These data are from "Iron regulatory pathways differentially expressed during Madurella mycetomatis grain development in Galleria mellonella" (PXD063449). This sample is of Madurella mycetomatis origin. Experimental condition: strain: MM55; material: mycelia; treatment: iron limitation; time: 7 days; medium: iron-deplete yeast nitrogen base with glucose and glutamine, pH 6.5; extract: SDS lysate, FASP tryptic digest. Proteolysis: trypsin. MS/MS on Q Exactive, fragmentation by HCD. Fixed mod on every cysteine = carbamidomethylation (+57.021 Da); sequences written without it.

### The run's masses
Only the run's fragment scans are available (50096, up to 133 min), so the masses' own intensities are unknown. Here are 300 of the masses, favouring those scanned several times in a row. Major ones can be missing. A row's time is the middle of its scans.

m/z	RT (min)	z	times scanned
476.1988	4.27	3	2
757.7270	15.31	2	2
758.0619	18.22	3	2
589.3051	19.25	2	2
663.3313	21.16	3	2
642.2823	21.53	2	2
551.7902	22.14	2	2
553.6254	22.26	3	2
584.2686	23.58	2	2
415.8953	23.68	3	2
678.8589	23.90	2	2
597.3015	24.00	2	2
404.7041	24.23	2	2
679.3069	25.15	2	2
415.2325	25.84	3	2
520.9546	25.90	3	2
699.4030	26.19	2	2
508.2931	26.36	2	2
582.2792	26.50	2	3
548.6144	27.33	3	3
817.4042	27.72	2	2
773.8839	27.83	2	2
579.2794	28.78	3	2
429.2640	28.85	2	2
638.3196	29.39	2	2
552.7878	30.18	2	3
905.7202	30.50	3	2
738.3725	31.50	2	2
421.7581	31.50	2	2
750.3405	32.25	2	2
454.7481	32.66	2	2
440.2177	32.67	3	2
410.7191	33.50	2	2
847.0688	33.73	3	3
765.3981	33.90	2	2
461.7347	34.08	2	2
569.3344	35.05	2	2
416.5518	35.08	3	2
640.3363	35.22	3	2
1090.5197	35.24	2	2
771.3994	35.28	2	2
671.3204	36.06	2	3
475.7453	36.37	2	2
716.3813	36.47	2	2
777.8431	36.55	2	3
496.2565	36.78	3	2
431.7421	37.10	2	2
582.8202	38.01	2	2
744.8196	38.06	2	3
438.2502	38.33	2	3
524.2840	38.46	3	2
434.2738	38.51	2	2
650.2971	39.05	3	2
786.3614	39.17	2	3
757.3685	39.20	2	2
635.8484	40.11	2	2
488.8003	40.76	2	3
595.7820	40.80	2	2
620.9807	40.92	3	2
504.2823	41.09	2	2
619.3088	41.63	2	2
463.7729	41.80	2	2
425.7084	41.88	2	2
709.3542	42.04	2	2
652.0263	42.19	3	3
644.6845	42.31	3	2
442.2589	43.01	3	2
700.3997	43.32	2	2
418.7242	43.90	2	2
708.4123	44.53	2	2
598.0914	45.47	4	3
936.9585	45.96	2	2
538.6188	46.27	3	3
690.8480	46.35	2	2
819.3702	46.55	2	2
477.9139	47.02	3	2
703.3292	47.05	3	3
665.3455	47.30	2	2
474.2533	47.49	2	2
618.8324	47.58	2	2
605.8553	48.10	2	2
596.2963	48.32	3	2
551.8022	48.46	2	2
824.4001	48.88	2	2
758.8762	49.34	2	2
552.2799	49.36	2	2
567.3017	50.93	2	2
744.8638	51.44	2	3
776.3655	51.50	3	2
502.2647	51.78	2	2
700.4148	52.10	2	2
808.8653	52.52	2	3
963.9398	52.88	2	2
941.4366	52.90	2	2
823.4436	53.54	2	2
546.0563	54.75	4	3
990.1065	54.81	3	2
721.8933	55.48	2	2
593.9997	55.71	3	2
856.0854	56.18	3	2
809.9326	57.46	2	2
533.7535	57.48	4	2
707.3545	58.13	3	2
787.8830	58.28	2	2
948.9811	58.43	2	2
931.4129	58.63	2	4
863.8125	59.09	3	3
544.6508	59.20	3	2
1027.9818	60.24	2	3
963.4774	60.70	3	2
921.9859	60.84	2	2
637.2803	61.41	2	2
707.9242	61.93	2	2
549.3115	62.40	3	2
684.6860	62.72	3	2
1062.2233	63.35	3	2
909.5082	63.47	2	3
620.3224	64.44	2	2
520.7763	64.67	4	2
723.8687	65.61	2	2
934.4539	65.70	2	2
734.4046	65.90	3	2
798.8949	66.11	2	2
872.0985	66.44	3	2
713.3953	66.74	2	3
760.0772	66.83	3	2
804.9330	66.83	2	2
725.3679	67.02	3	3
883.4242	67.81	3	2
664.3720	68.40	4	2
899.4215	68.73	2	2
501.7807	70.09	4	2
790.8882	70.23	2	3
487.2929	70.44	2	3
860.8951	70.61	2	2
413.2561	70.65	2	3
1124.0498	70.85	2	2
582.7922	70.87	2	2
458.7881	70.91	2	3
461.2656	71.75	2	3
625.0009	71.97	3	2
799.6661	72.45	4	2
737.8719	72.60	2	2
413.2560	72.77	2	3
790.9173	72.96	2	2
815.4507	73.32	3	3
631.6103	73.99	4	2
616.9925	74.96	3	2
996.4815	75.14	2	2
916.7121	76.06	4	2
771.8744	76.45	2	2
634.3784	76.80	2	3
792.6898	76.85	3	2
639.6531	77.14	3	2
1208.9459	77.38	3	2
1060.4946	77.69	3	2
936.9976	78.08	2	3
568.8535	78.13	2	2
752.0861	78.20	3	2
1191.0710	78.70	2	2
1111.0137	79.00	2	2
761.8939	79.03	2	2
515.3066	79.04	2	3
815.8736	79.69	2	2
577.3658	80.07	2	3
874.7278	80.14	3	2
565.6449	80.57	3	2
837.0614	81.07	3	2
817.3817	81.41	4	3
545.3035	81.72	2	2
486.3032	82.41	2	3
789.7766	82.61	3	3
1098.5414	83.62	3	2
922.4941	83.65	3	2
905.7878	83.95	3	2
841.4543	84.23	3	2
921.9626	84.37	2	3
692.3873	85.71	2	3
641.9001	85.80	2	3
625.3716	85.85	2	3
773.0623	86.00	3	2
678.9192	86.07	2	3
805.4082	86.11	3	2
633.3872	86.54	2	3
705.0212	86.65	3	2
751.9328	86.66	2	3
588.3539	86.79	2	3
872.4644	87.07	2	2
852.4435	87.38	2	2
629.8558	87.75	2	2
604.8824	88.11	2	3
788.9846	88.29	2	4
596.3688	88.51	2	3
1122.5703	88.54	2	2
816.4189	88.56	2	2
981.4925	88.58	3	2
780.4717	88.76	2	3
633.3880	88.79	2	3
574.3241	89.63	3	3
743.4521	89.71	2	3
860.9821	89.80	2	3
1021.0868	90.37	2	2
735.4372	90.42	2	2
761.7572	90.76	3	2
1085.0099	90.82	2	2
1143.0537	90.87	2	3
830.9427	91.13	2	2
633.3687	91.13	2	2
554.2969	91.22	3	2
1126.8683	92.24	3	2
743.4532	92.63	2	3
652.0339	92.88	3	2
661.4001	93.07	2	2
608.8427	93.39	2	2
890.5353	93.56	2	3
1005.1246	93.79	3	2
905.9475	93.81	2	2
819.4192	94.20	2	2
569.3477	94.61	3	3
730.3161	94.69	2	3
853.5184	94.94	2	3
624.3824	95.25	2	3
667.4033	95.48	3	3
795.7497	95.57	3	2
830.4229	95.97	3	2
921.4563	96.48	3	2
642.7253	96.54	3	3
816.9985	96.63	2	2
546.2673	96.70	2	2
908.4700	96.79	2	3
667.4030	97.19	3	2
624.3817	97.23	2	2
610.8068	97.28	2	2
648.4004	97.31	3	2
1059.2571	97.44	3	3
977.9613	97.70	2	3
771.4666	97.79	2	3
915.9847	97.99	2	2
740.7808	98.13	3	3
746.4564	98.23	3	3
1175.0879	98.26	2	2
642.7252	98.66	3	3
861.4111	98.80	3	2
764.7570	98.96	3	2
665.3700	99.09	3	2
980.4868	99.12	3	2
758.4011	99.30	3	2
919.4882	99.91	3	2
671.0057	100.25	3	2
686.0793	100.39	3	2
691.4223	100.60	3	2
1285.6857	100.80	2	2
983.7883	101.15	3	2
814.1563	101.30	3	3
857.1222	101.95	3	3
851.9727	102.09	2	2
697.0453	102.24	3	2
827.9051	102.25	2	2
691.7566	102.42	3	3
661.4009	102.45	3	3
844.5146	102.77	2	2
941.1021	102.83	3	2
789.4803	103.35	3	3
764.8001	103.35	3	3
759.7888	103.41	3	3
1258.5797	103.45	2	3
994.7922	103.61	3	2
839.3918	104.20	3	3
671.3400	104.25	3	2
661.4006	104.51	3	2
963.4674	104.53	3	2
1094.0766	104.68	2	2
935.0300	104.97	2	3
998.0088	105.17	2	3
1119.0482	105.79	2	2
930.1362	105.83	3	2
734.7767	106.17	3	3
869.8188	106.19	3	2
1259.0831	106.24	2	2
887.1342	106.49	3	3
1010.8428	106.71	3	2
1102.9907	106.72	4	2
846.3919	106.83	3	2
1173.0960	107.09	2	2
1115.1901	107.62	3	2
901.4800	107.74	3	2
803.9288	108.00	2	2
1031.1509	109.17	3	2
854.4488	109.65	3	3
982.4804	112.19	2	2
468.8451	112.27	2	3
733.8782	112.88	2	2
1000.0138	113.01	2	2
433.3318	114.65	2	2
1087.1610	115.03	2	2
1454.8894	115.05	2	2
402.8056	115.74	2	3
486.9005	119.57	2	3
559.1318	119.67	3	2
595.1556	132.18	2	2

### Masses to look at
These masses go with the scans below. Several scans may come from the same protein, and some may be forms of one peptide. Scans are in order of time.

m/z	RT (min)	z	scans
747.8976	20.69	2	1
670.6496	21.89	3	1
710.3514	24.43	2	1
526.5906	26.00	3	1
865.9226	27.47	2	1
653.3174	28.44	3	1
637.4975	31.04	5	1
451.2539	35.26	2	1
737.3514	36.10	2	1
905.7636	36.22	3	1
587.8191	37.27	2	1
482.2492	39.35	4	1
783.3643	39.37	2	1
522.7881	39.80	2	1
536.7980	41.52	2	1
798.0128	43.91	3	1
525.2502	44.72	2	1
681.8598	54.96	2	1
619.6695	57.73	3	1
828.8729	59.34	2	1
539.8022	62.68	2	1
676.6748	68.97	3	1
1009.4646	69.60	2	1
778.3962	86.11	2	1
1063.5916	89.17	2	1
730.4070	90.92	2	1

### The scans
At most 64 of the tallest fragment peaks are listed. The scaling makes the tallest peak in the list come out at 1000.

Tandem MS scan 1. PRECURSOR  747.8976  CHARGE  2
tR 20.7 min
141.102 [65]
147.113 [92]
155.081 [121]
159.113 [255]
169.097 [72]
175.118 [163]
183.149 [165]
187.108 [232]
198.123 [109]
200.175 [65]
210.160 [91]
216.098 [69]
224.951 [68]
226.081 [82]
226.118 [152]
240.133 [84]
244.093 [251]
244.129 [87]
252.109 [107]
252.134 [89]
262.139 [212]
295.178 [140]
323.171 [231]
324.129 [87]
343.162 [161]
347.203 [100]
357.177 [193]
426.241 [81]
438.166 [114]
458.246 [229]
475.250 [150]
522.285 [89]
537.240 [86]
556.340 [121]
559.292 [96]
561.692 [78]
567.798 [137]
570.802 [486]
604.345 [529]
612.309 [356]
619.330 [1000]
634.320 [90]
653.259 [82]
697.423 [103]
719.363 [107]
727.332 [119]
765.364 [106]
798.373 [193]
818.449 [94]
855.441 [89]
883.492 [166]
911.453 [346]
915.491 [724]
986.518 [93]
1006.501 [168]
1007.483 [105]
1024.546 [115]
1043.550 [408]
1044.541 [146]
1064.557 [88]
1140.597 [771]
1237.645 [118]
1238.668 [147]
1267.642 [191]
Labelled peaks: int. PG = 155.081 | a2 = 159.113 | b2-H2O = 169.097 | y1 = 175.118 | b2 = 187.108 | int. PGA = 226.118 | b3-H2O = 240.133 | int. DK = 244.129 | int. PPG = 252.134 | int. APPG = 323.171 | y3 = 347.203 | y8 2+ = 458.246 | y10 2+ = 522.285 | y11 2+ = 570.802 | y5 = 604.345 | y12 2+ = 619.330 | y6 = 719.363 | y7 = 818.449 | y8 = 915.491 | y9 = 986.518 | y10 = 1043.550 | y11 = 1140.597 | y12 = 1237.645
Interpretation: SVAPPGAPVDKETAR
Estimated confidence: secure, 99%
From: Uncharacterized protein (MMYC01_204742, A0A175W7J6)

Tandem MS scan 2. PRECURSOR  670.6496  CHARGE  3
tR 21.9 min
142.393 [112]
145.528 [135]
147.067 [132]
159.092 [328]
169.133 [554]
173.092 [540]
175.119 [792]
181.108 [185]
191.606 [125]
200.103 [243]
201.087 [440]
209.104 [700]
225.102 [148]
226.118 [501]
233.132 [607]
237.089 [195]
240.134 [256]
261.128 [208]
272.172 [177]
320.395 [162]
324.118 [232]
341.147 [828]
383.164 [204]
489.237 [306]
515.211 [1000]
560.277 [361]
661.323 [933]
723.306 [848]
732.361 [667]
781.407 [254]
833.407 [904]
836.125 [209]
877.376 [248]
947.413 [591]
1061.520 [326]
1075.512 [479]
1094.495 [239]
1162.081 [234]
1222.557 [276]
Labelled peaks: y1 = 175.119 | a2 = 181.108 | b2 = 209.104 | int. PAG = 226.118 | b6 2+ = 261.128 | int. DPQ = 341.147 | y4 = 489.237 | int. PAGSSD = 515.211 | y5 = 560.277 | y6 = 661.323 | b8 = 723.306 | y7 = 732.361 | y8 = 833.407 | y10 = 1061.520
Interpretation: AHPAGSSDPQDLTATAAQDR with an M+1 precursor
Estimated confidence: secure, 99%
From: Uncharacterized protein (MMYC01_204742, A0A175W7J6)

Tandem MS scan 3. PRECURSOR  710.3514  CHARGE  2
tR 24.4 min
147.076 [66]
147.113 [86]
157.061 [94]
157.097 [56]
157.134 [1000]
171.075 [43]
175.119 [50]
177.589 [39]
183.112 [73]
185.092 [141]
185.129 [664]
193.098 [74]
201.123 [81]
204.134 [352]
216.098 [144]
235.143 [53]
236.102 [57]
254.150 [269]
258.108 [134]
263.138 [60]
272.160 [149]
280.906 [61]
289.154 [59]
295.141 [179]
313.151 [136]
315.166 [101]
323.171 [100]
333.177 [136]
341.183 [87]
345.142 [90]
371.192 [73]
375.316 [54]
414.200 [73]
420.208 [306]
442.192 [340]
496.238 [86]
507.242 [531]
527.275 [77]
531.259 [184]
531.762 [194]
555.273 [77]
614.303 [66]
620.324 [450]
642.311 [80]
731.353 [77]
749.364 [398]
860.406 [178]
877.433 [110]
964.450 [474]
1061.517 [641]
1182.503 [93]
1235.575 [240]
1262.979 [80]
Labelled peaks: y1 = 147.113 | int. SP-CO = 157.097 | a2 = 157.134 | int. LS-H2O = 183.112 | int. SP = 185.092 | b2 = 185.129 | int. LS = 201.123 | y2 = 204.134 | int. SQ = 216.098 | b3-H2O = 254.150 | int. QE = 258.108 | b3 = 272.160 | int. PSQ-H2O = 295.141 | int. PSQ = 313.151 | y3-H2O = 315.166 | y3 = 333.177 | b4-H2O = 341.183 | int. SQE = 345.142 | int. QEL = 371.192 | y4 = 420.208 | int. PSQE = 442.192 | y5 = 507.242 | y10 2+ = 531.259 | y10 2+ iso1 = 531.762 | int. PSQEL = 555.273 | y6 = 620.324 | int. PSQELS = 642.311 | y7-H2O = 731.353 | y7 = 749.364 | y8-NH3 = 860.406 | y8 = 877.433 | y9 = 964.450 | y10 = 1061.517 | y12 = 1235.575
Interpretation: ALSSPSQELSSEGK
Estimated confidence: secure, 99%
From: Uncharacterized protein (MMYC01_204742, A0A175W7J6)

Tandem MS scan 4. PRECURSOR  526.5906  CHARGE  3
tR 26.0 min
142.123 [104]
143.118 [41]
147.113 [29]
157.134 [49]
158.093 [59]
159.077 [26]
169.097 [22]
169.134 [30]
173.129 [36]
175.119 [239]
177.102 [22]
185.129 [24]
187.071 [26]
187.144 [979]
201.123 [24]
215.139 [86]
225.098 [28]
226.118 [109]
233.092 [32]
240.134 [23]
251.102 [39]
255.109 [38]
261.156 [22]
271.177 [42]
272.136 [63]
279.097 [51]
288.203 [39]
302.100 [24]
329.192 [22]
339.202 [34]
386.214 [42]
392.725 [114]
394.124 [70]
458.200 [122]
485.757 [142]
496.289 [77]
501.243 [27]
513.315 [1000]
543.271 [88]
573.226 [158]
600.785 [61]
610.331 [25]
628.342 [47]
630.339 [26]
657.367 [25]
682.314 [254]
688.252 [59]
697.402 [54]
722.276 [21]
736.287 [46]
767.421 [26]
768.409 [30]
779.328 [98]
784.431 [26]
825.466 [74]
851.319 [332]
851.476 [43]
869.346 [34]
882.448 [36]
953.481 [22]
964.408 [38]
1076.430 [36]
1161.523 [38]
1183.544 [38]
Labelled peaks: y1-NH3 = 158.093 | int. DA-CO = 159.077 | y1 = 175.119 | int. DA = 187.071 | a2 = 187.144 | b2 = 215.139 | int. PQ = 226.118 | int. YD-CO = 251.102 | y2-NH3 = 271.177 | int. DR = 272.136 | int. YD = 279.097 | y2 = 288.203 | int. DDA = 302.100 | int. PQL = 339.202 | y6 2+ = 392.725 | int. YDD = 394.124 | int. DADR = 458.200 | y8 2+ = 485.757 | y4-NH3 = 496.289 | y4 = 513.315 | y9 2+ = 543.271 | y10 2+ = 600.785 | y5-H2O = 610.331 | y5 = 628.342 | y11 2+ = 682.314 | y6-NH3 = 767.421 | y7-NH3 = 882.448 | y8-NH3 = 953.481 | y10-NH3 = 1183.544
Interpretation: TIYDDADRDPQLR
Estimated confidence: secure, 99%
From: Uncharacterized protein (MMYC01_204742, A0A175W7J6)

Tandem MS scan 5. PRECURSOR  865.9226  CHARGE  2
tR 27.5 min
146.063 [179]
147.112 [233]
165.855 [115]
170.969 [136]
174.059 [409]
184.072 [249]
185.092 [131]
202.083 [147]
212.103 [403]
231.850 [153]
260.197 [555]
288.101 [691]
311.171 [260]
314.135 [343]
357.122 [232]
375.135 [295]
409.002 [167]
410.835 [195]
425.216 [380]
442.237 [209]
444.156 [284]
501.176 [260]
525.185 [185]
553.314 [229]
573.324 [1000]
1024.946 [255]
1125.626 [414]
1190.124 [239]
Labelled peaks: a1 = 146.063 | y1 = 147.112 | b1 = 174.059 | int. NS-H2O = 184.072 | int. SP = 185.092 | int. NS = 202.083 | int. PN = 212.103 | y2 = 260.197 | b2 = 288.101 | int. PNV = 311.171 | int. PTD = 314.135 | b3-H2O = 357.122 | b3 = 375.135 | int. PNVN = 425.216 | b4-H2O = 444.156 | b5-H2O = 501.176 | y5 = 573.324 | y10 = 1125.626
Interpretation: [+42.0106]-MNSSGSPNVNKPTDLK
Estimated confidence: probable, 90%
From: Uncharacterized protein (MMYC01_204742, A0A175W7J6)

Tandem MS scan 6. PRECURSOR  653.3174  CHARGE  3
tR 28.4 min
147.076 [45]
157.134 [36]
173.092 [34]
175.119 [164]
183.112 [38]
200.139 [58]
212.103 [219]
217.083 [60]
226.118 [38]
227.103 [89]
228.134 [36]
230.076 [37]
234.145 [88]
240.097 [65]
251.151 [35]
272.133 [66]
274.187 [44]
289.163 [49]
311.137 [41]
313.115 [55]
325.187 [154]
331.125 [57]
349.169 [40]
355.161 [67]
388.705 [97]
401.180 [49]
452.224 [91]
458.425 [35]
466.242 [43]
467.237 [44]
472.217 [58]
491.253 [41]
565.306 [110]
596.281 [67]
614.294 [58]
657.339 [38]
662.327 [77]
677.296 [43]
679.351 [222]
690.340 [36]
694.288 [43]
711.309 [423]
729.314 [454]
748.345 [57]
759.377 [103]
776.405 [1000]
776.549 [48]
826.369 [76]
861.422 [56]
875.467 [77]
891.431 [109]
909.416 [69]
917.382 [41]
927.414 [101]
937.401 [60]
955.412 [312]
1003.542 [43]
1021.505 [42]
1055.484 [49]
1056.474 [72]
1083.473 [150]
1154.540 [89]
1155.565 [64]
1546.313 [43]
Labelled peaks: y1 = 175.119 | int. QV-CO = 200.139 | int. PN = 212.103 | int. PE = 227.103 | int. QV = 228.134 | b2-H2O = 240.097 | y2-NH3 = 272.133 | y2 = 289.163 | b3-H2O = 311.137 | int. QVP = 325.187 | int. PEQ = 355.161 | y6 2+ = 388.705 | int. RED = 401.180 | y3 = 452.224 | b4-H2O = 467.237 | int. ARED = 472.217 | y4 = 565.306 | b5-H2O = 596.281 | b5 = 614.294 | y5-NH3 = 662.327 | y5 = 679.351 | b6-H2O = 711.309 | b6 = 729.314 | y6-NH3 = 759.377 | y6 = 776.405 | b7 = 826.369 | y7 = 875.467 | a8 = 927.414 | b8-H2O = 937.401 | b8 = 955.412 | y8 = 1003.542 | b9 = 1083.473
Interpretation: EQAREDPEQVPNLYNR
Estimated confidence: secure, 99%
From: Uncharacterized protein (MMYC01_204742, A0A175W7J6)

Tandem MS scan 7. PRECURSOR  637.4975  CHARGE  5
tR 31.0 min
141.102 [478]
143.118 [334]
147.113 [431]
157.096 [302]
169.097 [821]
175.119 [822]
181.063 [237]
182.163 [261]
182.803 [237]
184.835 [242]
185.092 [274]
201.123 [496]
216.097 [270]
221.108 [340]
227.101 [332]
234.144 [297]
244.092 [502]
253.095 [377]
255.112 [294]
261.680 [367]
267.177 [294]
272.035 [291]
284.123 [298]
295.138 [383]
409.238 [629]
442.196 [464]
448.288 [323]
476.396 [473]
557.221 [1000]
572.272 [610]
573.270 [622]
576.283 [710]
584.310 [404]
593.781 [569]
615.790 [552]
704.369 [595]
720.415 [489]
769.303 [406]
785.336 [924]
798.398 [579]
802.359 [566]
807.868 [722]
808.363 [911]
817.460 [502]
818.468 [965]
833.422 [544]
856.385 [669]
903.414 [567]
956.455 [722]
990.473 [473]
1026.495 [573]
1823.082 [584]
Labelled peaks: y1 = 147.113 | y2 = 234.144 | int. DAP = 284.123 | b4-NH3 = 409.238 | int. PSQED = 557.221 | y5 = 576.283 | y6 = 704.369 | b7 = 798.398 | y14 2+ = 807.868 | y14 2+ iso1 = 808.363 | y15 2+ = 856.385 | y8 = 956.455 | b9 = 1026.495
Interpretation: IKPSQEDLDQMDAPAADNTWHDKPNMSK with an M+1 precursor
Estimated confidence: probable, 90%
From: Uncharacterized protein (MMYC01_204742, A0A175W7J6)

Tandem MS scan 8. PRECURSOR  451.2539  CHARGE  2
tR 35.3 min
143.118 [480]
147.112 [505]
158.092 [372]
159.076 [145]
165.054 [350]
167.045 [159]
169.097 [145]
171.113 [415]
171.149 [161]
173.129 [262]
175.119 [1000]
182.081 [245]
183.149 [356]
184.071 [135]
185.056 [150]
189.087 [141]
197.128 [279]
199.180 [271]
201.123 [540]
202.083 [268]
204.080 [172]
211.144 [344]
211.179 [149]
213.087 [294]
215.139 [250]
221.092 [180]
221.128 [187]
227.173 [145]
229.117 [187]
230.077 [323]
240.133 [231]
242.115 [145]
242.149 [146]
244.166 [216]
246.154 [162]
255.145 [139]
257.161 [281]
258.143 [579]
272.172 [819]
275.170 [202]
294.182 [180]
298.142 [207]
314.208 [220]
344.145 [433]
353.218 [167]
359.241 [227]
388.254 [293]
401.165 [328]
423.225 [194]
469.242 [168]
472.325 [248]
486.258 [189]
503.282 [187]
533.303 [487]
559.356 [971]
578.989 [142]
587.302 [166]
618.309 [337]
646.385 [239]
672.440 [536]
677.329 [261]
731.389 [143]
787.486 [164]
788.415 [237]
Labelled peaks: a2 = 143.118 | y1 = 147.112 | b2 = 171.113 | y2-H2O = 257.161 | y2-NH3 = 258.143 | y2 = 275.170 | y3 = 388.254 | y4-NH3 = 486.258 | y4 = 503.282 | y5 = 618.309 | y6 = 731.389 | y7 = 788.415
Interpretation: LGIDDLQK
Estimated confidence: secure, 99%
From: ISWI chromatin-remodeling complex ATPase ISW2 (MMYC01_207540, A0A175VYX0)

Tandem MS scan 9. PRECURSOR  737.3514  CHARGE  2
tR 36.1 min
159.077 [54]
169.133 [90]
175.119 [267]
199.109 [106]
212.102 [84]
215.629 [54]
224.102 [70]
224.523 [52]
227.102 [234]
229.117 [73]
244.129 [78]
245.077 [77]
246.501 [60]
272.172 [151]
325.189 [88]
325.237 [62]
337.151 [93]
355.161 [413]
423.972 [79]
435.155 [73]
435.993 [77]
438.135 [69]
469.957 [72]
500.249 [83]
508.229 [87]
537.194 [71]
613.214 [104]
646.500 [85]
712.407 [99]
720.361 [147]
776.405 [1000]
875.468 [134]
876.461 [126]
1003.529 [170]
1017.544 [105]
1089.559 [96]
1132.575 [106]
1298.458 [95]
Relative to scan 6, the neutral mass is about 484.24 Da lighter. Recurring here: scan 6's y1, y6, y7 and y8. Moved by the same mass: that scan's b6 to 245.077 (b2 here).
Labelled peaks: y1 = 175.119 | b2 = 245.077 | int. QVP = 325.189 | int. PEQ-H2O = 337.151 | int. PEQ = 355.161 | y6 = 776.405 | y7 = 875.468 | y8 = 1003.529 | y9 = 1132.575
Interpretation: EDPEQVPNLYNR
Estimated confidence: secure, 99%
From: Uncharacterized protein (MMYC01_204742, A0A175W7J6)

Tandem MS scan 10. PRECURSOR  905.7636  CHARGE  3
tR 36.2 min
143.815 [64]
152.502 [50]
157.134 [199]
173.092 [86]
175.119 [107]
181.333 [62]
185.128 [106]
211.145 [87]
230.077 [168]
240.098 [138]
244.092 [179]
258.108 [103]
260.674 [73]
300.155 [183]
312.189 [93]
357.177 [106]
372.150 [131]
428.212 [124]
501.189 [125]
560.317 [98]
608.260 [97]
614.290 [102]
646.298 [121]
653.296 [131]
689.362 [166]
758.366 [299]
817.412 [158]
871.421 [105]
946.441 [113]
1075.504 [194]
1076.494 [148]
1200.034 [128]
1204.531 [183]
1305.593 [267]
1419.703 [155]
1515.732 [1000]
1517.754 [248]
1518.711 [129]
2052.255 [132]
Labelled peaks: a2 = 157.134 | int. AT = 173.092 | y1 = 175.119 | b2 = 185.128 | int. PL = 211.145 | int. DN = 230.077 | int. QE-H2O = 240.098 | int. DQ = 244.092 | int. QE = 258.108 | b3 = 300.155 | int. TPL = 312.189 | int. LDQ = 357.177 | int. DQQ = 372.150 | b4 = 428.212 | y4 = 560.317 | y10 2+ = 653.296 | y5 = 689.362 | y12 2+ = 758.366 | y6 = 817.412 | y7 = 946.441 | y8 = 1075.504 | y9 = 1204.531 | y10 = 1305.593 | y12 = 1515.732
Interpretation: ALDQQEIDNATPLTEEEQEEKQR with an M+1 precursor
Estimated confidence: secure, 98%
From: ISWI chromatin-remodeling complex ATPase ISW2 (MMYC01_207540, A0A175VYX0)

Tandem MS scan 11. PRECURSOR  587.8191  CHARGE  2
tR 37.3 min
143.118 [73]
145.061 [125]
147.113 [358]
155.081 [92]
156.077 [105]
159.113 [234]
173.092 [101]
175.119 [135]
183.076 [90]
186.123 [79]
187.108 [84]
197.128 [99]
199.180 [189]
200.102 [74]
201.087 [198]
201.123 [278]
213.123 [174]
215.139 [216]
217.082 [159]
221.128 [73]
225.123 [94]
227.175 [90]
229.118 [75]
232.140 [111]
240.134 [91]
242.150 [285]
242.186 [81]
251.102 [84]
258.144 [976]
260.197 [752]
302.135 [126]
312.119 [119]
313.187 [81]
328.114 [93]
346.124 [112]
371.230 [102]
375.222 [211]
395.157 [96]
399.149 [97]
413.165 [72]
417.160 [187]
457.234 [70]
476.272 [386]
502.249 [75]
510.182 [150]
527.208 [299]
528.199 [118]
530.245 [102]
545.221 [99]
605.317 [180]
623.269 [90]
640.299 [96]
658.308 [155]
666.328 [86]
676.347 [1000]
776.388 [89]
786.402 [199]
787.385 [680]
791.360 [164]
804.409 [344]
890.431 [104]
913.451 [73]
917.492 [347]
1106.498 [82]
Labelled peaks: b2 = 145.061 | y1 = 147.113 | int. AE-CO = 173.092 | int. AE-H2O = 183.076 | int. LL-CO = 199.180 | int. QA = 200.102 | int. AE = 201.087 | int. DL-CO = 201.123 | int. TD = 217.082 | int. LL = 227.175 | int. DL = 229.118 | b3-H2O = 240.134 | int. LQ = 242.150 | y2-H2O = 242.186 | b3 = 258.144 | y2 = 260.197 | int. AET = 302.135 | int. LQA = 313.187 | int. ETD-H2O = 328.114 | int. ETD = 346.124 | b4 = 371.230 | y3 = 375.222 | int. AETD = 417.160 | y4 = 476.272 | y5 = 605.317 | y6 = 676.347 | y7-H2O = 786.402 | y7-NH3 = 787.385 | y7 = 804.409 | y8 = 917.492
Interpretation: SGLLQAETDLK
Estimated confidence: secure, 99%
From: Uncharacterized protein (MMYC01_204742, A0A175W7J6)

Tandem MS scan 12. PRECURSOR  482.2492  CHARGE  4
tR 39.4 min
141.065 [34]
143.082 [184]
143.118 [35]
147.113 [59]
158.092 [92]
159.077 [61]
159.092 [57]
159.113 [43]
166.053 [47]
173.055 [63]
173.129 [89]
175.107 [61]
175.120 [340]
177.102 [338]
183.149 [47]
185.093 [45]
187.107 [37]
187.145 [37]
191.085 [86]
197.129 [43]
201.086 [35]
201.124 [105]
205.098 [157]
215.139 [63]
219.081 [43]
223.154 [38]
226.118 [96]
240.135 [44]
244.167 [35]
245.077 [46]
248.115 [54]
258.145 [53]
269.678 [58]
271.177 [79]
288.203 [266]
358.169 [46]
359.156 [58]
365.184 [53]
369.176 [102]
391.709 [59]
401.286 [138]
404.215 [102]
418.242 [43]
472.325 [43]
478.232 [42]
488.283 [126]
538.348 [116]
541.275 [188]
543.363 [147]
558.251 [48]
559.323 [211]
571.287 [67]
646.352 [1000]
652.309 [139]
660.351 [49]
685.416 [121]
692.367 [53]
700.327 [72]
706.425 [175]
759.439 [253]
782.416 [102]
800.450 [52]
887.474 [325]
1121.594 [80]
Labelled peaks: b2 = 143.082 | y1 = 147.113 | y2-H2O = 258.145 | y7 2+ = 391.709 | y4 = 404.215 | y5 = 541.275 | b6 = 571.287 | y6-NH3 = 652.309 | b7 = 700.327 | y7 = 782.416
Interpretation: AAANKDELLSMIQHGAEK
Estimated confidence: probable, 90%
From: ISWI chromatin-remodeling complex ATPase ISW2 (MMYC01_207540, A0A175VYX0)

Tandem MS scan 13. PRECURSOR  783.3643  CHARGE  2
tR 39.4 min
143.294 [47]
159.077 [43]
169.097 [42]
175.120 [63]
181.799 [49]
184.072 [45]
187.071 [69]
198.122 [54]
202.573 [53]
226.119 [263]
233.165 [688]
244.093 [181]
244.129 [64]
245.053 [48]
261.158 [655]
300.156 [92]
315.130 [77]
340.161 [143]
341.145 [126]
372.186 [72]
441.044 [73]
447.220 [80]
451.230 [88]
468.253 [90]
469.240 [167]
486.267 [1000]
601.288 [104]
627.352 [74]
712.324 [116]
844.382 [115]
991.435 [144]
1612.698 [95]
Labelled peaks: int. AD-CO = 159.077 | int. AD = 187.071 | int. PQ-CO = 198.122 | int. PQ = 226.119 | a2 = 233.165 | int. DQ = 244.093 | y2-NH3 = 244.129 | b2 = 261.158 | int. LAD = 300.156 | int. PQN = 340.161 | int. QDP = 341.145 | y3-NH3 = 372.186 | b4 = 447.220 | y4-H2O = 468.253 | y4-NH3 = 469.240 | y4 = 486.267 | y5 = 601.288 | y6-NH3 = 712.324 | y7 = 844.382 | y8 = 991.435
Interpretation: FLADQFDQDPQNK
Estimated confidence: secure, 98%
From: Uncharacterized protein (MMYC01_204742, A0A175W7J6)

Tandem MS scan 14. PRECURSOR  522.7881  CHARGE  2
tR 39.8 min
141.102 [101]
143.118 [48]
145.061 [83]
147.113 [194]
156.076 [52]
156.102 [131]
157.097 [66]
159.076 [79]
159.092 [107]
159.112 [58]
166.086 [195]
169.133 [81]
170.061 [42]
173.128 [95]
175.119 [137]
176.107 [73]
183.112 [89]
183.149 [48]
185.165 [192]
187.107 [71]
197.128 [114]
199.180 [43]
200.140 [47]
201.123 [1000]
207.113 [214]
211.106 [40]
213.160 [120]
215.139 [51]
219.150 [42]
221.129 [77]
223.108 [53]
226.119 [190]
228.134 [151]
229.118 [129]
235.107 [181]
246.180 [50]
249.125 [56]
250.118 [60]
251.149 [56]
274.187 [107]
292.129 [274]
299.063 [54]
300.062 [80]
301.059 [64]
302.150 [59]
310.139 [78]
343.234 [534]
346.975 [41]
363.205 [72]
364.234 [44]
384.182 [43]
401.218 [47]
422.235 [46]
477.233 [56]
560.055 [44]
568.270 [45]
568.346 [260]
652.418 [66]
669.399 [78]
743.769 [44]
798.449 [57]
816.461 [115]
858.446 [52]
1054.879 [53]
Labelled peaks: y1 = 147.113 | a2 = 201.123 | b2-H2O = 211.106 | b2 = 229.118 | y2 = 246.180 | y3 = 343.234 | b4 = 477.233 | y5 = 568.346 | y6 = 669.399 | y7-H2O = 798.449 | y7 = 816.461
Interpretation: DIFTPQPVK
Estimated confidence: secure, 99%
From: Sterigmatocystin 8-O-methyltransferase (MMYC01_202242, A0A175WAM2)

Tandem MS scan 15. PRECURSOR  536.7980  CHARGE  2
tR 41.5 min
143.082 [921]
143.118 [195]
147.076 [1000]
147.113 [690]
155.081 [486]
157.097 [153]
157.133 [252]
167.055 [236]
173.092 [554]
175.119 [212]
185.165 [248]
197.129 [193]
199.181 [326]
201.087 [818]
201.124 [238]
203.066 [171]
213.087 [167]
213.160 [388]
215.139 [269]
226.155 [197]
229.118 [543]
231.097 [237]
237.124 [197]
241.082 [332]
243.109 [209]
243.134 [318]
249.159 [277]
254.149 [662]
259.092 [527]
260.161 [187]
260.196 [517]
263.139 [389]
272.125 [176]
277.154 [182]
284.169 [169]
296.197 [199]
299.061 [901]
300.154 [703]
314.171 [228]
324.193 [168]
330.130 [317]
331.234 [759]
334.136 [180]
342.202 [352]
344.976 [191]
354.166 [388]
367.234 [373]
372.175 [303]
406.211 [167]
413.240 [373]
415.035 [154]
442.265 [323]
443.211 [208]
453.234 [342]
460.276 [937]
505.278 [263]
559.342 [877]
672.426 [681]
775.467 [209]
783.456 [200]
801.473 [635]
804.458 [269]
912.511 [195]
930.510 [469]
Labelled peaks: b2 = 143.082 | y1 = 147.113 | y2 = 260.196 | b3 = 272.125 | int. VEA = 300.154 | int. EAL = 314.171 | int. ELV-H2O = 324.193 | int. AEE = 330.130 | y3 = 331.234 | int. ELV = 342.202 | int. EEL-H2O = 354.166 | int. EEL = 372.175 | int. LVEA = 413.240 | y4-H2O = 442.265 | int. AEEL = 443.211 | y4 = 460.276 | y5 = 559.342 | y6 = 672.426 | y7-H2O = 783.456 | y7 = 801.473 | y8-H2O = 912.511 | y8 = 930.510
Interpretation: AAEELVEALK
Estimated confidence: secure, 99%
From: Sterigmatocystin 8-O-methyltransferase (MMYC01_202242, A0A175WAM2)

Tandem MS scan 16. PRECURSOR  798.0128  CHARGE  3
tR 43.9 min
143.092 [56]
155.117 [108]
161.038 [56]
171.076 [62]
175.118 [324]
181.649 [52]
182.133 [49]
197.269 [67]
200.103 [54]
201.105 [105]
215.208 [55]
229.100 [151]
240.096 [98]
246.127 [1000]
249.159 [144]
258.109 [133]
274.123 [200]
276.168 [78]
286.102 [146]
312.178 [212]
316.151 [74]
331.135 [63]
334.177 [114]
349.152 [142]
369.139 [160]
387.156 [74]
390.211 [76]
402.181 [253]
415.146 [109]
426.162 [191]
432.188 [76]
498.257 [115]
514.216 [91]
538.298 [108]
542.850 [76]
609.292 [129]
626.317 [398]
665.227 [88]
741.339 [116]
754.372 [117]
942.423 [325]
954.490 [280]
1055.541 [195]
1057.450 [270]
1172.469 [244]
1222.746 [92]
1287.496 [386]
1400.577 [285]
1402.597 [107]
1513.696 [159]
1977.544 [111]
Labelled peaks: y1 = 175.118 | int. QE-H2O = 240.096 | a2 = 246.127 | int. QE = 258.109 | b2 = 274.123 | y2 = 312.178 | int. GYI = 334.177 | int. QGY = 349.152 | b3 = 402.181 | y3 = 498.257 | y4-NH3 = 609.292 | y4 = 626.317 | y5 = 741.339 | y7 = 942.423 | y8 = 1057.450 | y9 = 1172.469 | y10 = 1287.496 | y11 = 1400.577
Interpretation: CLQEQGYILDDDSNDQWHR
Estimated confidence: secure, 99%
From: Uncharacterized protein (MMYC01_204742, A0A175W7J6)

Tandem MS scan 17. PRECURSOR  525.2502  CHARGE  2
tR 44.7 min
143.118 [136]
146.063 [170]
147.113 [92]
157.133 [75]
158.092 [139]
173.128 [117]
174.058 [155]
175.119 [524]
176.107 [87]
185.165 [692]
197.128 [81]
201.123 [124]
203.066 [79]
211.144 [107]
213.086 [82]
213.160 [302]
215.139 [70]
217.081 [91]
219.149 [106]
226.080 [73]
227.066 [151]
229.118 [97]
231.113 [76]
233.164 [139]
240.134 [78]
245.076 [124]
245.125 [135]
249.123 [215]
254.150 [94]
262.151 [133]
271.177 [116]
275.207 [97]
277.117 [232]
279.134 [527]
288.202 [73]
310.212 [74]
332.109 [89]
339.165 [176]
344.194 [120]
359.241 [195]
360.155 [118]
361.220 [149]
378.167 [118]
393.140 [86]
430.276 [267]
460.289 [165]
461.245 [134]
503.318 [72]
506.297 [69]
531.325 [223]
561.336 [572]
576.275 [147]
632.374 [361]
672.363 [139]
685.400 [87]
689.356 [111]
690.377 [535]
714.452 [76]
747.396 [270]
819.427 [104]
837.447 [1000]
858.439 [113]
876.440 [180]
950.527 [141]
Labelled peaks: a1 = 146.063 | y1-NH3 = 158.092 | b1 = 174.058 | y1 = 175.119 | y2-NH3 = 271.177 | y2 = 288.202 | y3 = 359.241 | y4 = 430.276 | y5 = 531.325 | y6 = 632.374 | y7 = 747.396 | y8-H2O = 858.439 | y8 = 876.440
Interpretation: [+42.0106]-MEDTTAALR
Estimated confidence: secure, 99%
From: Sterigmatocystin 8-O-methyltransferase (MMYC01_202242, A0A175WAM2)
Apparently also in the isolation window: VLFETVVSR/2 at m/z 525.30, with b2 = 213.160 | y2 = 262.151 | y3 = 361.220 | y4 = 460.289 | y5 = 561.336 | y6 = 690.377 | y7 = 837.447 | y8 = 950.527

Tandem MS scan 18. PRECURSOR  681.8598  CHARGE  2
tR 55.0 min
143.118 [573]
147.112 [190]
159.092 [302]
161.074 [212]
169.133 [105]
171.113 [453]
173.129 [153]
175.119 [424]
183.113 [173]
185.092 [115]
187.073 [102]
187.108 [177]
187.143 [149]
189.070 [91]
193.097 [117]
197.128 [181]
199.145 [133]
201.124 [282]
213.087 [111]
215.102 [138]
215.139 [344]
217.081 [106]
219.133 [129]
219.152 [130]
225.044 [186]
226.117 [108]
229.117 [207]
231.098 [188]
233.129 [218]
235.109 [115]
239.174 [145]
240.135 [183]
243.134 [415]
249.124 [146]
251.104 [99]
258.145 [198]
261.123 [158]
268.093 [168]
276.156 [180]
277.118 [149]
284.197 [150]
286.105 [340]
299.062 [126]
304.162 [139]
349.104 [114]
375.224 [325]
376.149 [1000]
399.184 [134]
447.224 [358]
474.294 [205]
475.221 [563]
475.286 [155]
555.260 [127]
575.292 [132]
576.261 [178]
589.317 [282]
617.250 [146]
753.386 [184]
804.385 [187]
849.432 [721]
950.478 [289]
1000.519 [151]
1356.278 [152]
Labelled peaks: a2 = 143.118 | y1 = 147.112 | b2 = 171.113 | y2-H2O = 258.145 | y2 = 276.156 | b3 = 284.197 | y3 = 375.224 | int. PYD = 376.149 | y4 = 474.294 | int. PYDV = 475.221 | y5 = 589.317 | y7 = 849.432 | y8 = 950.478
Interpretation: GLLETPYDVVEK
Estimated confidence: secure, 99%
From: Sterigmatocystin 8-O-methyltransferase (MMYC01_202242, A0A175WAM2)

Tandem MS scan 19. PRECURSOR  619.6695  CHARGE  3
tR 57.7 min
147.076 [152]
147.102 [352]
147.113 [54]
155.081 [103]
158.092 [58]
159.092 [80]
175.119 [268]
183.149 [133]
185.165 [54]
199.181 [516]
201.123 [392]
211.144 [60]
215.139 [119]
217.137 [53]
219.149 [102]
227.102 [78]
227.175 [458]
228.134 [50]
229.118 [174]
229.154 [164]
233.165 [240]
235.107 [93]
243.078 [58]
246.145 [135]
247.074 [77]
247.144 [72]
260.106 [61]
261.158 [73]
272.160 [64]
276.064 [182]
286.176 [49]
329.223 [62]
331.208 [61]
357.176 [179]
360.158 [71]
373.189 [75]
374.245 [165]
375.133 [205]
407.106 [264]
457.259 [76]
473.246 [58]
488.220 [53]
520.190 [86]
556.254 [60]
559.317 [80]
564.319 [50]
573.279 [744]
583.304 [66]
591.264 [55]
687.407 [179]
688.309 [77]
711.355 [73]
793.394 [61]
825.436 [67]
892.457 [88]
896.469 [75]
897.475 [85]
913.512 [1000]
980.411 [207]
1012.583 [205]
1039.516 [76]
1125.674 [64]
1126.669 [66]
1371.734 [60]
Labelled peaks: y1-NH3 = 158.092 | y1 = 175.119 | a2 = 199.181 | b2 = 227.175 | y3 = 331.208 | int. DML = 360.158 | int. IVC = 373.189 | int. VCD = 375.133 | int. CDM = 407.106 | y8 2+ = 457.259 | int. IVCD = 488.220 | int. CDML = 520.190 | y5 = 559.317 | y6 = 687.407 | y8 = 913.512 | y9 = 1012.583 | y10 = 1125.674 | y10 iso1 = 1126.669 | y12 = 1371.734
Interpretation: LIVCDMLVPEKVEVGR
Estimated confidence: secure, 99%
From: Sterigmatocystin 8-O-methyltransferase (MMYC01_202242, A0A175WAM2)

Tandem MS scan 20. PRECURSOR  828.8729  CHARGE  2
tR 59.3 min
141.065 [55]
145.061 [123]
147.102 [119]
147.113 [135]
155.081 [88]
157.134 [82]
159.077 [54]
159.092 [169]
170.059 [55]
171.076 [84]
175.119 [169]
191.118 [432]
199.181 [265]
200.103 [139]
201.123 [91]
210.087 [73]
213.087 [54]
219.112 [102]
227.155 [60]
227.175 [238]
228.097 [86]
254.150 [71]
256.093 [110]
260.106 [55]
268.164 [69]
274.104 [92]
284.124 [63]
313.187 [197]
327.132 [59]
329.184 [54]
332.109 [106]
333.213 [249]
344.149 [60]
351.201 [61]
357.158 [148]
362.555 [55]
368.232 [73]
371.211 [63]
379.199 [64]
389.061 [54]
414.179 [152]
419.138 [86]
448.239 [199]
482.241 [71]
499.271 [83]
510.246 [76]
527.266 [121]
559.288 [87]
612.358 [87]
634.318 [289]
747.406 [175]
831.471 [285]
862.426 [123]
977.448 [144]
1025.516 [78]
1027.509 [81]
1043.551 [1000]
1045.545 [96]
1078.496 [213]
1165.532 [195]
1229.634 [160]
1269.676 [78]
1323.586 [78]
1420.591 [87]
Labelled peaks: y1 = 147.113 | imm W = 159.092 | a2 = 191.118 | b2 = 219.112 | int. N[+0.9840]GT-H2O = 256.093 | int. N[+0.9840]GT = 274.104 | int. TDD = 332.109 | y3 = 333.213 | int. STDD = 419.138 | y4 = 448.239 | y5 = 634.318 | y6 = 747.406 | y7 = 862.426 | y8 = 977.448 | y9 = 1078.496 | y10 = 1165.532 | y12 = 1323.586
Interpretation: FAN[+0.9840]GTSTDDLWDSVK
Estimated confidence: probable, 90%
From: Uncharacterized protein (MMYC01_204742, A0A175W7J6)

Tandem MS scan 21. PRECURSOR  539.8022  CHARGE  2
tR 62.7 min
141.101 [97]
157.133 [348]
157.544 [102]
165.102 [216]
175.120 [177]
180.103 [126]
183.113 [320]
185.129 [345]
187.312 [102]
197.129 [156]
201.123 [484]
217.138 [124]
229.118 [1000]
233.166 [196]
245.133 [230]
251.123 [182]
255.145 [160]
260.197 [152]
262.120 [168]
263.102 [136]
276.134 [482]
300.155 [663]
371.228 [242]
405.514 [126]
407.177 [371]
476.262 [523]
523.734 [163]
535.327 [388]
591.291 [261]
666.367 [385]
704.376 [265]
Labelled peaks: a2 = 201.123 | b2 = 229.118 | y2 = 260.197 | b3 = 300.155 | y3-NH3 = 371.228 | int. MFQ = 407.177 | y4 = 535.327 | y5 = 666.367
Interpretation: LDALMFQIK
Estimated confidence: probable, 90%
From: Uncharacterized protein (MMYC01_204742, A0A175W7J6)
Apparently also in the isolation window: GGFILDGFPR/2 at m/z 539.79, with y1 = 175.120 | b3 = 262.120 | y4 = 476.262 | y5 = 591.291 | y6 = 704.376

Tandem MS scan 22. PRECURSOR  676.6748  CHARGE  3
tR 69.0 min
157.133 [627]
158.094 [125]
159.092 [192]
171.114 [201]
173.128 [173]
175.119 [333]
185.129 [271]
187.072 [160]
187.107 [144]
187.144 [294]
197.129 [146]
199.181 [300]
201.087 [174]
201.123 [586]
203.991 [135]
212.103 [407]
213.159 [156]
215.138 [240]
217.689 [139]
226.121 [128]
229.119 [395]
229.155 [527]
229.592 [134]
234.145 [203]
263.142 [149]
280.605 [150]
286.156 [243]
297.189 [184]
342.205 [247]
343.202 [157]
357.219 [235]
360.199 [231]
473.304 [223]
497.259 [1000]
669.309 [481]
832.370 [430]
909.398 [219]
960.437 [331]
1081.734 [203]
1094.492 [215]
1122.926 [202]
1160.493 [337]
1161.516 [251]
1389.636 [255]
Labelled peaks: a2 = 157.133 | y1-NH3 = 158.094 | y1 = 175.119 | b2 = 185.129 | int. LLD = 342.205 | y3 = 360.199 | y4 = 497.259 | y6 = 669.309 | y7 = 832.370 | y8 = 960.437
Interpretation: AIQTLLDLAEQYGDHANR
Estimated confidence: probable, 90%
From: Uncharacterized protein (MMYC01_204742, A0A175W7J6)

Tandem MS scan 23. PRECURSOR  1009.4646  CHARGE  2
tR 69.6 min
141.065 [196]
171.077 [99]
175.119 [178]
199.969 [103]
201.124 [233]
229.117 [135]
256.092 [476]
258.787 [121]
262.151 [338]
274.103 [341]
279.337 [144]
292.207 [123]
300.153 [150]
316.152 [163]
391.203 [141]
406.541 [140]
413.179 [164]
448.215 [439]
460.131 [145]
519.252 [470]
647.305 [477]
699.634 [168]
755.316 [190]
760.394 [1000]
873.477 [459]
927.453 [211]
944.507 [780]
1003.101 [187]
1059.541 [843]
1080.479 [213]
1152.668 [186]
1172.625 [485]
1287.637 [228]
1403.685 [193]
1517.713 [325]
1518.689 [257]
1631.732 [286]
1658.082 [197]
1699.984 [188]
Labelled peaks: b2-H2O = 141.065 | y1 = 175.119 | int. DL-CO = 201.124 | int. DL = 229.117 | b3-H2O = 256.092 | y2 = 262.151 | b3 = 274.103 | int. IDA = 300.153 | y4 = 448.215 | int. NDDD = 460.131 | y5 = 519.252 | y6 = 647.305 | y7 = 760.394 | y8 = 873.477 | y9 = 944.507 | y10 = 1059.541 | y11 = 1172.625 | y14 = 1517.713
Interpretation: GTDLNDDDIDAILQAGESR
Estimated confidence: secure, 99%
From: ISWI chromatin-remodeling complex ATPase ISW2 (MMYC01_207540, A0A175VYX0)

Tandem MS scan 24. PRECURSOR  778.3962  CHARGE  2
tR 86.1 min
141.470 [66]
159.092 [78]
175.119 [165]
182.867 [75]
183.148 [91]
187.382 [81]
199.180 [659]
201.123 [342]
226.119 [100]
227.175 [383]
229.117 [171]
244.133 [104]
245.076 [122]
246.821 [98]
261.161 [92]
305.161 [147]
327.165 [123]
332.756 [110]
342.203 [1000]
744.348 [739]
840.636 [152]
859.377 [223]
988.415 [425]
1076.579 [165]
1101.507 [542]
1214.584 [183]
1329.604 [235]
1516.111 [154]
Labelled peaks: y1 = 175.119 | a2 = 199.180 | int. LD-CO = 201.123 | b2 = 227.175 | int. LD = 229.117 | int. ED = 245.076 | y2-NH3 = 305.161 | b3 = 342.203 | y5 = 744.348 | y6 = 859.377 | y7 = 988.415 | y8 = 1101.507 | y9 = 1214.584 | y10 = 1329.604
Interpretation: LLDILEDYCVFR
Estimated confidence: secure, 99%
From: ISWI chromatin-remodeling complex ATPase ISW2 (MMYC01_207540, A0A175VYX0)

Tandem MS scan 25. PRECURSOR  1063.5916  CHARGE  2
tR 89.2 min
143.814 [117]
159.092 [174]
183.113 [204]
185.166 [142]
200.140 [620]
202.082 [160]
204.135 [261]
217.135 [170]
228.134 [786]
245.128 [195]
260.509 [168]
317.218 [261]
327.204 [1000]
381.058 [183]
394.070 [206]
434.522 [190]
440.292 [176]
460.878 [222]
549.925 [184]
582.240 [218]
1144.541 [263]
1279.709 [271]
Labelled peaks: a2 = 200.140 | y2 = 204.135 | b2 = 228.134 | y3 = 317.218 | b3 = 327.204 | b4 = 440.292 | b12-NH3 = 1279.709
Interpretation: NLVLTGNQLTELADLDVLGK
Estimated confidence: probable, 90%
From: U2 small nuclear ribonucleoprotein A' (MMYC01_200163, A0A150ASF8)

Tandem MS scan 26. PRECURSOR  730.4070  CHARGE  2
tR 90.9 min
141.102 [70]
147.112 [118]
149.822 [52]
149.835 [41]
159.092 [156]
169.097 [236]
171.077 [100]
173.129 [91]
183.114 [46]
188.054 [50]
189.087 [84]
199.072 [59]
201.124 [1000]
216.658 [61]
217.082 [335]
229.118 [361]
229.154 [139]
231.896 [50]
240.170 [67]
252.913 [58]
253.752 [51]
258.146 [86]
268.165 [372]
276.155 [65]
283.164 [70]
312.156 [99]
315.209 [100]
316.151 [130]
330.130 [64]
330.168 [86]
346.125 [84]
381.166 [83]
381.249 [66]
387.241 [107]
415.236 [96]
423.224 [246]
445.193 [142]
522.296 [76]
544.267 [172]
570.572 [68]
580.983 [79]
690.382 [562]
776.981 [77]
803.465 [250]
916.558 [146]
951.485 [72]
Labelled peaks: int. PA-CO = 141.102 | y1 = 147.112 | int. PA = 169.097 | int. TD-CO = 189.087 | int. TD-H2O = 199.072 | a2 = 201.124 | int. TD = 217.082 | b2 = 229.118 | y2-H2O = 258.146 | int. PAV = 268.165 | y2 = 276.155 | b3-H2O = 312.156 | int. TDV = 316.151 | b3 = 330.168 | int. LPAV = 381.249 | int. PAVF = 415.236 | y3 = 423.224 | b4 = 445.193 | y4 = 522.296 | b5 = 544.267 | y6 = 690.382 | y7 = 803.465 | y8 = 916.558
Interpretation: DLTDVILPAVFEK
Estimated confidence: secure, 99%
From: Uncharacterized protein (MMYC01_204742, A0A175W7J6)

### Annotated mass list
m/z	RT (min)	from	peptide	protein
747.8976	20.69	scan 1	SVAPPGAPVDKETAR	Uncharacterized protein (A0A175W7J6)
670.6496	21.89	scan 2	AHPAGSSDPQDLTATAAQDR with an M+1 precursor	Uncharacterized protein (A0A175W7J6)
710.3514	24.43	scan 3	ALSSPSQELSSEGK	Uncharacterized protein (A0A175W7J6)
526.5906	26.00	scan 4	TIYDDADRDPQLR	Uncharacterized protein (A0A175W7J6)
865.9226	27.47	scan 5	[+42.0106]-MNSSGSPNVNKPTDLK	Uncharacterized protein (A0A175W7J6)
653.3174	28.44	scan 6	EQAREDPEQVPNLYNR	Uncharacterized protein (A0A175W7J6)
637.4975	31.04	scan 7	IKPSQEDLDQMDAPAADNTWHDKPNMSK with an M+1 precursor	Uncharacterized protein (A0A175W7J6)
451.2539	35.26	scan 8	LGIDDLQK	ISWI chromatin-remodeling complex ATPase ISW2 (A0A175VYX0)
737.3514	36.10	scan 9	EDPEQVPNLYNR	Uncharacterized protein (A0A175W7J6)
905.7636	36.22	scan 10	ALDQQEIDNATPLTEEEQEEKQR with an M+1 precursor	ISWI chromatin-remodeling complex ATPase ISW2 (A0A175VYX0)
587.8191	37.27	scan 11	SGLLQAETDLK	Uncharacterized protein (A0A175W7J6)
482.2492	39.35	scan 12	AAANKDELLSMIQHGAEK	ISWI chromatin-remodeling complex ATPase ISW2 (A0A175VYX0)
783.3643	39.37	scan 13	FLADQFDQDPQNK	Uncharacterized protein (A0A175W7J6)
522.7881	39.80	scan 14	DIFTPQPVK	Sterigmatocystin 8-O-methyltransferase (A0A175WAM2)
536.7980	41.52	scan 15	AAEELVEALK	Sterigmatocystin 8-O-methyltransferase (A0A175WAM2)
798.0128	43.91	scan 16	CLQEQGYILDDDSNDQWHR	Uncharacterized protein (A0A175W7J6)
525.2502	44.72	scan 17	[+42.0106]-MEDTTAALR	Sterigmatocystin 8-O-methyltransferase (A0A175WAM2)
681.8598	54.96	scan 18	GLLETPYDVVEK	Sterigmatocystin 8-O-methyltransferase (A0A175WAM2)
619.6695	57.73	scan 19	LIVCDMLVPEKVEVGR	Sterigmatocystin 8-O-methyltransferase (A0A175WAM2)
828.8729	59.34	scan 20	FAN[+0.9840]GTSTDDLWDSVK	Uncharacterized protein (A0A175W7J6)
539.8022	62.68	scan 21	LDALMFQIK	Uncharacterized protein (A0A175W7J6)
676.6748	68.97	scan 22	AIQTLLDLAEQYGDHANR	Uncharacterized protein (A0A175W7J6)
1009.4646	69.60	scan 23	GTDLNDDDIDAILQAGESR	ISWI chromatin-remodeling complex ATPase ISW2 (A0A175VYX0)
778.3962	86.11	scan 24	LLDILEDYCVFR	ISWI chromatin-remodeling complex ATPase ISW2 (A0A175VYX0)
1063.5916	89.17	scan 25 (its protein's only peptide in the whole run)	NLVLTGNQLTELADLDVLGK	U2 small nuclear ribonucleoprotein A' (A0A150ASF8) (rests on one peptide)
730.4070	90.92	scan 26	DLTDVILPAVFEK	Uncharacterized protein (A0A175W7J6)

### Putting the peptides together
- Scans 1, 2, 3, 4, 5, 6, 7, 9, 11, 13, 16, 20, 21, 22 and 26: 15 peptides of Uncharacterized protein (MMYC01_204742, A0A175W7J6). These scans cover residues 1-16, 58-71, 111-125, 174-201, 231-250, 334-351, 365-375, 381-408, 421-439, 465-477, 507-519, 692-700 and 708-723 of its 870 residues.
- Scans 8, 10, 12, 23 and 24: 5 peptides of ISWI chromatin-remodeling complex ATPase ISW2 (MMYC01_207540, A0A175VYX0). These scans cover residues 518-529, 650-667, 682-700, 711-718 and 835-857 of its 1125 residues.
- Scans 14, 15, 17, 18 and 19: 5 peptides of Sterigmatocystin 8-O-methyltransferase (MMYC01_202242, A0A175WAM2). These scans cover residues 1-19, 41-52, 281-289 and 325-340 of its 411 residues.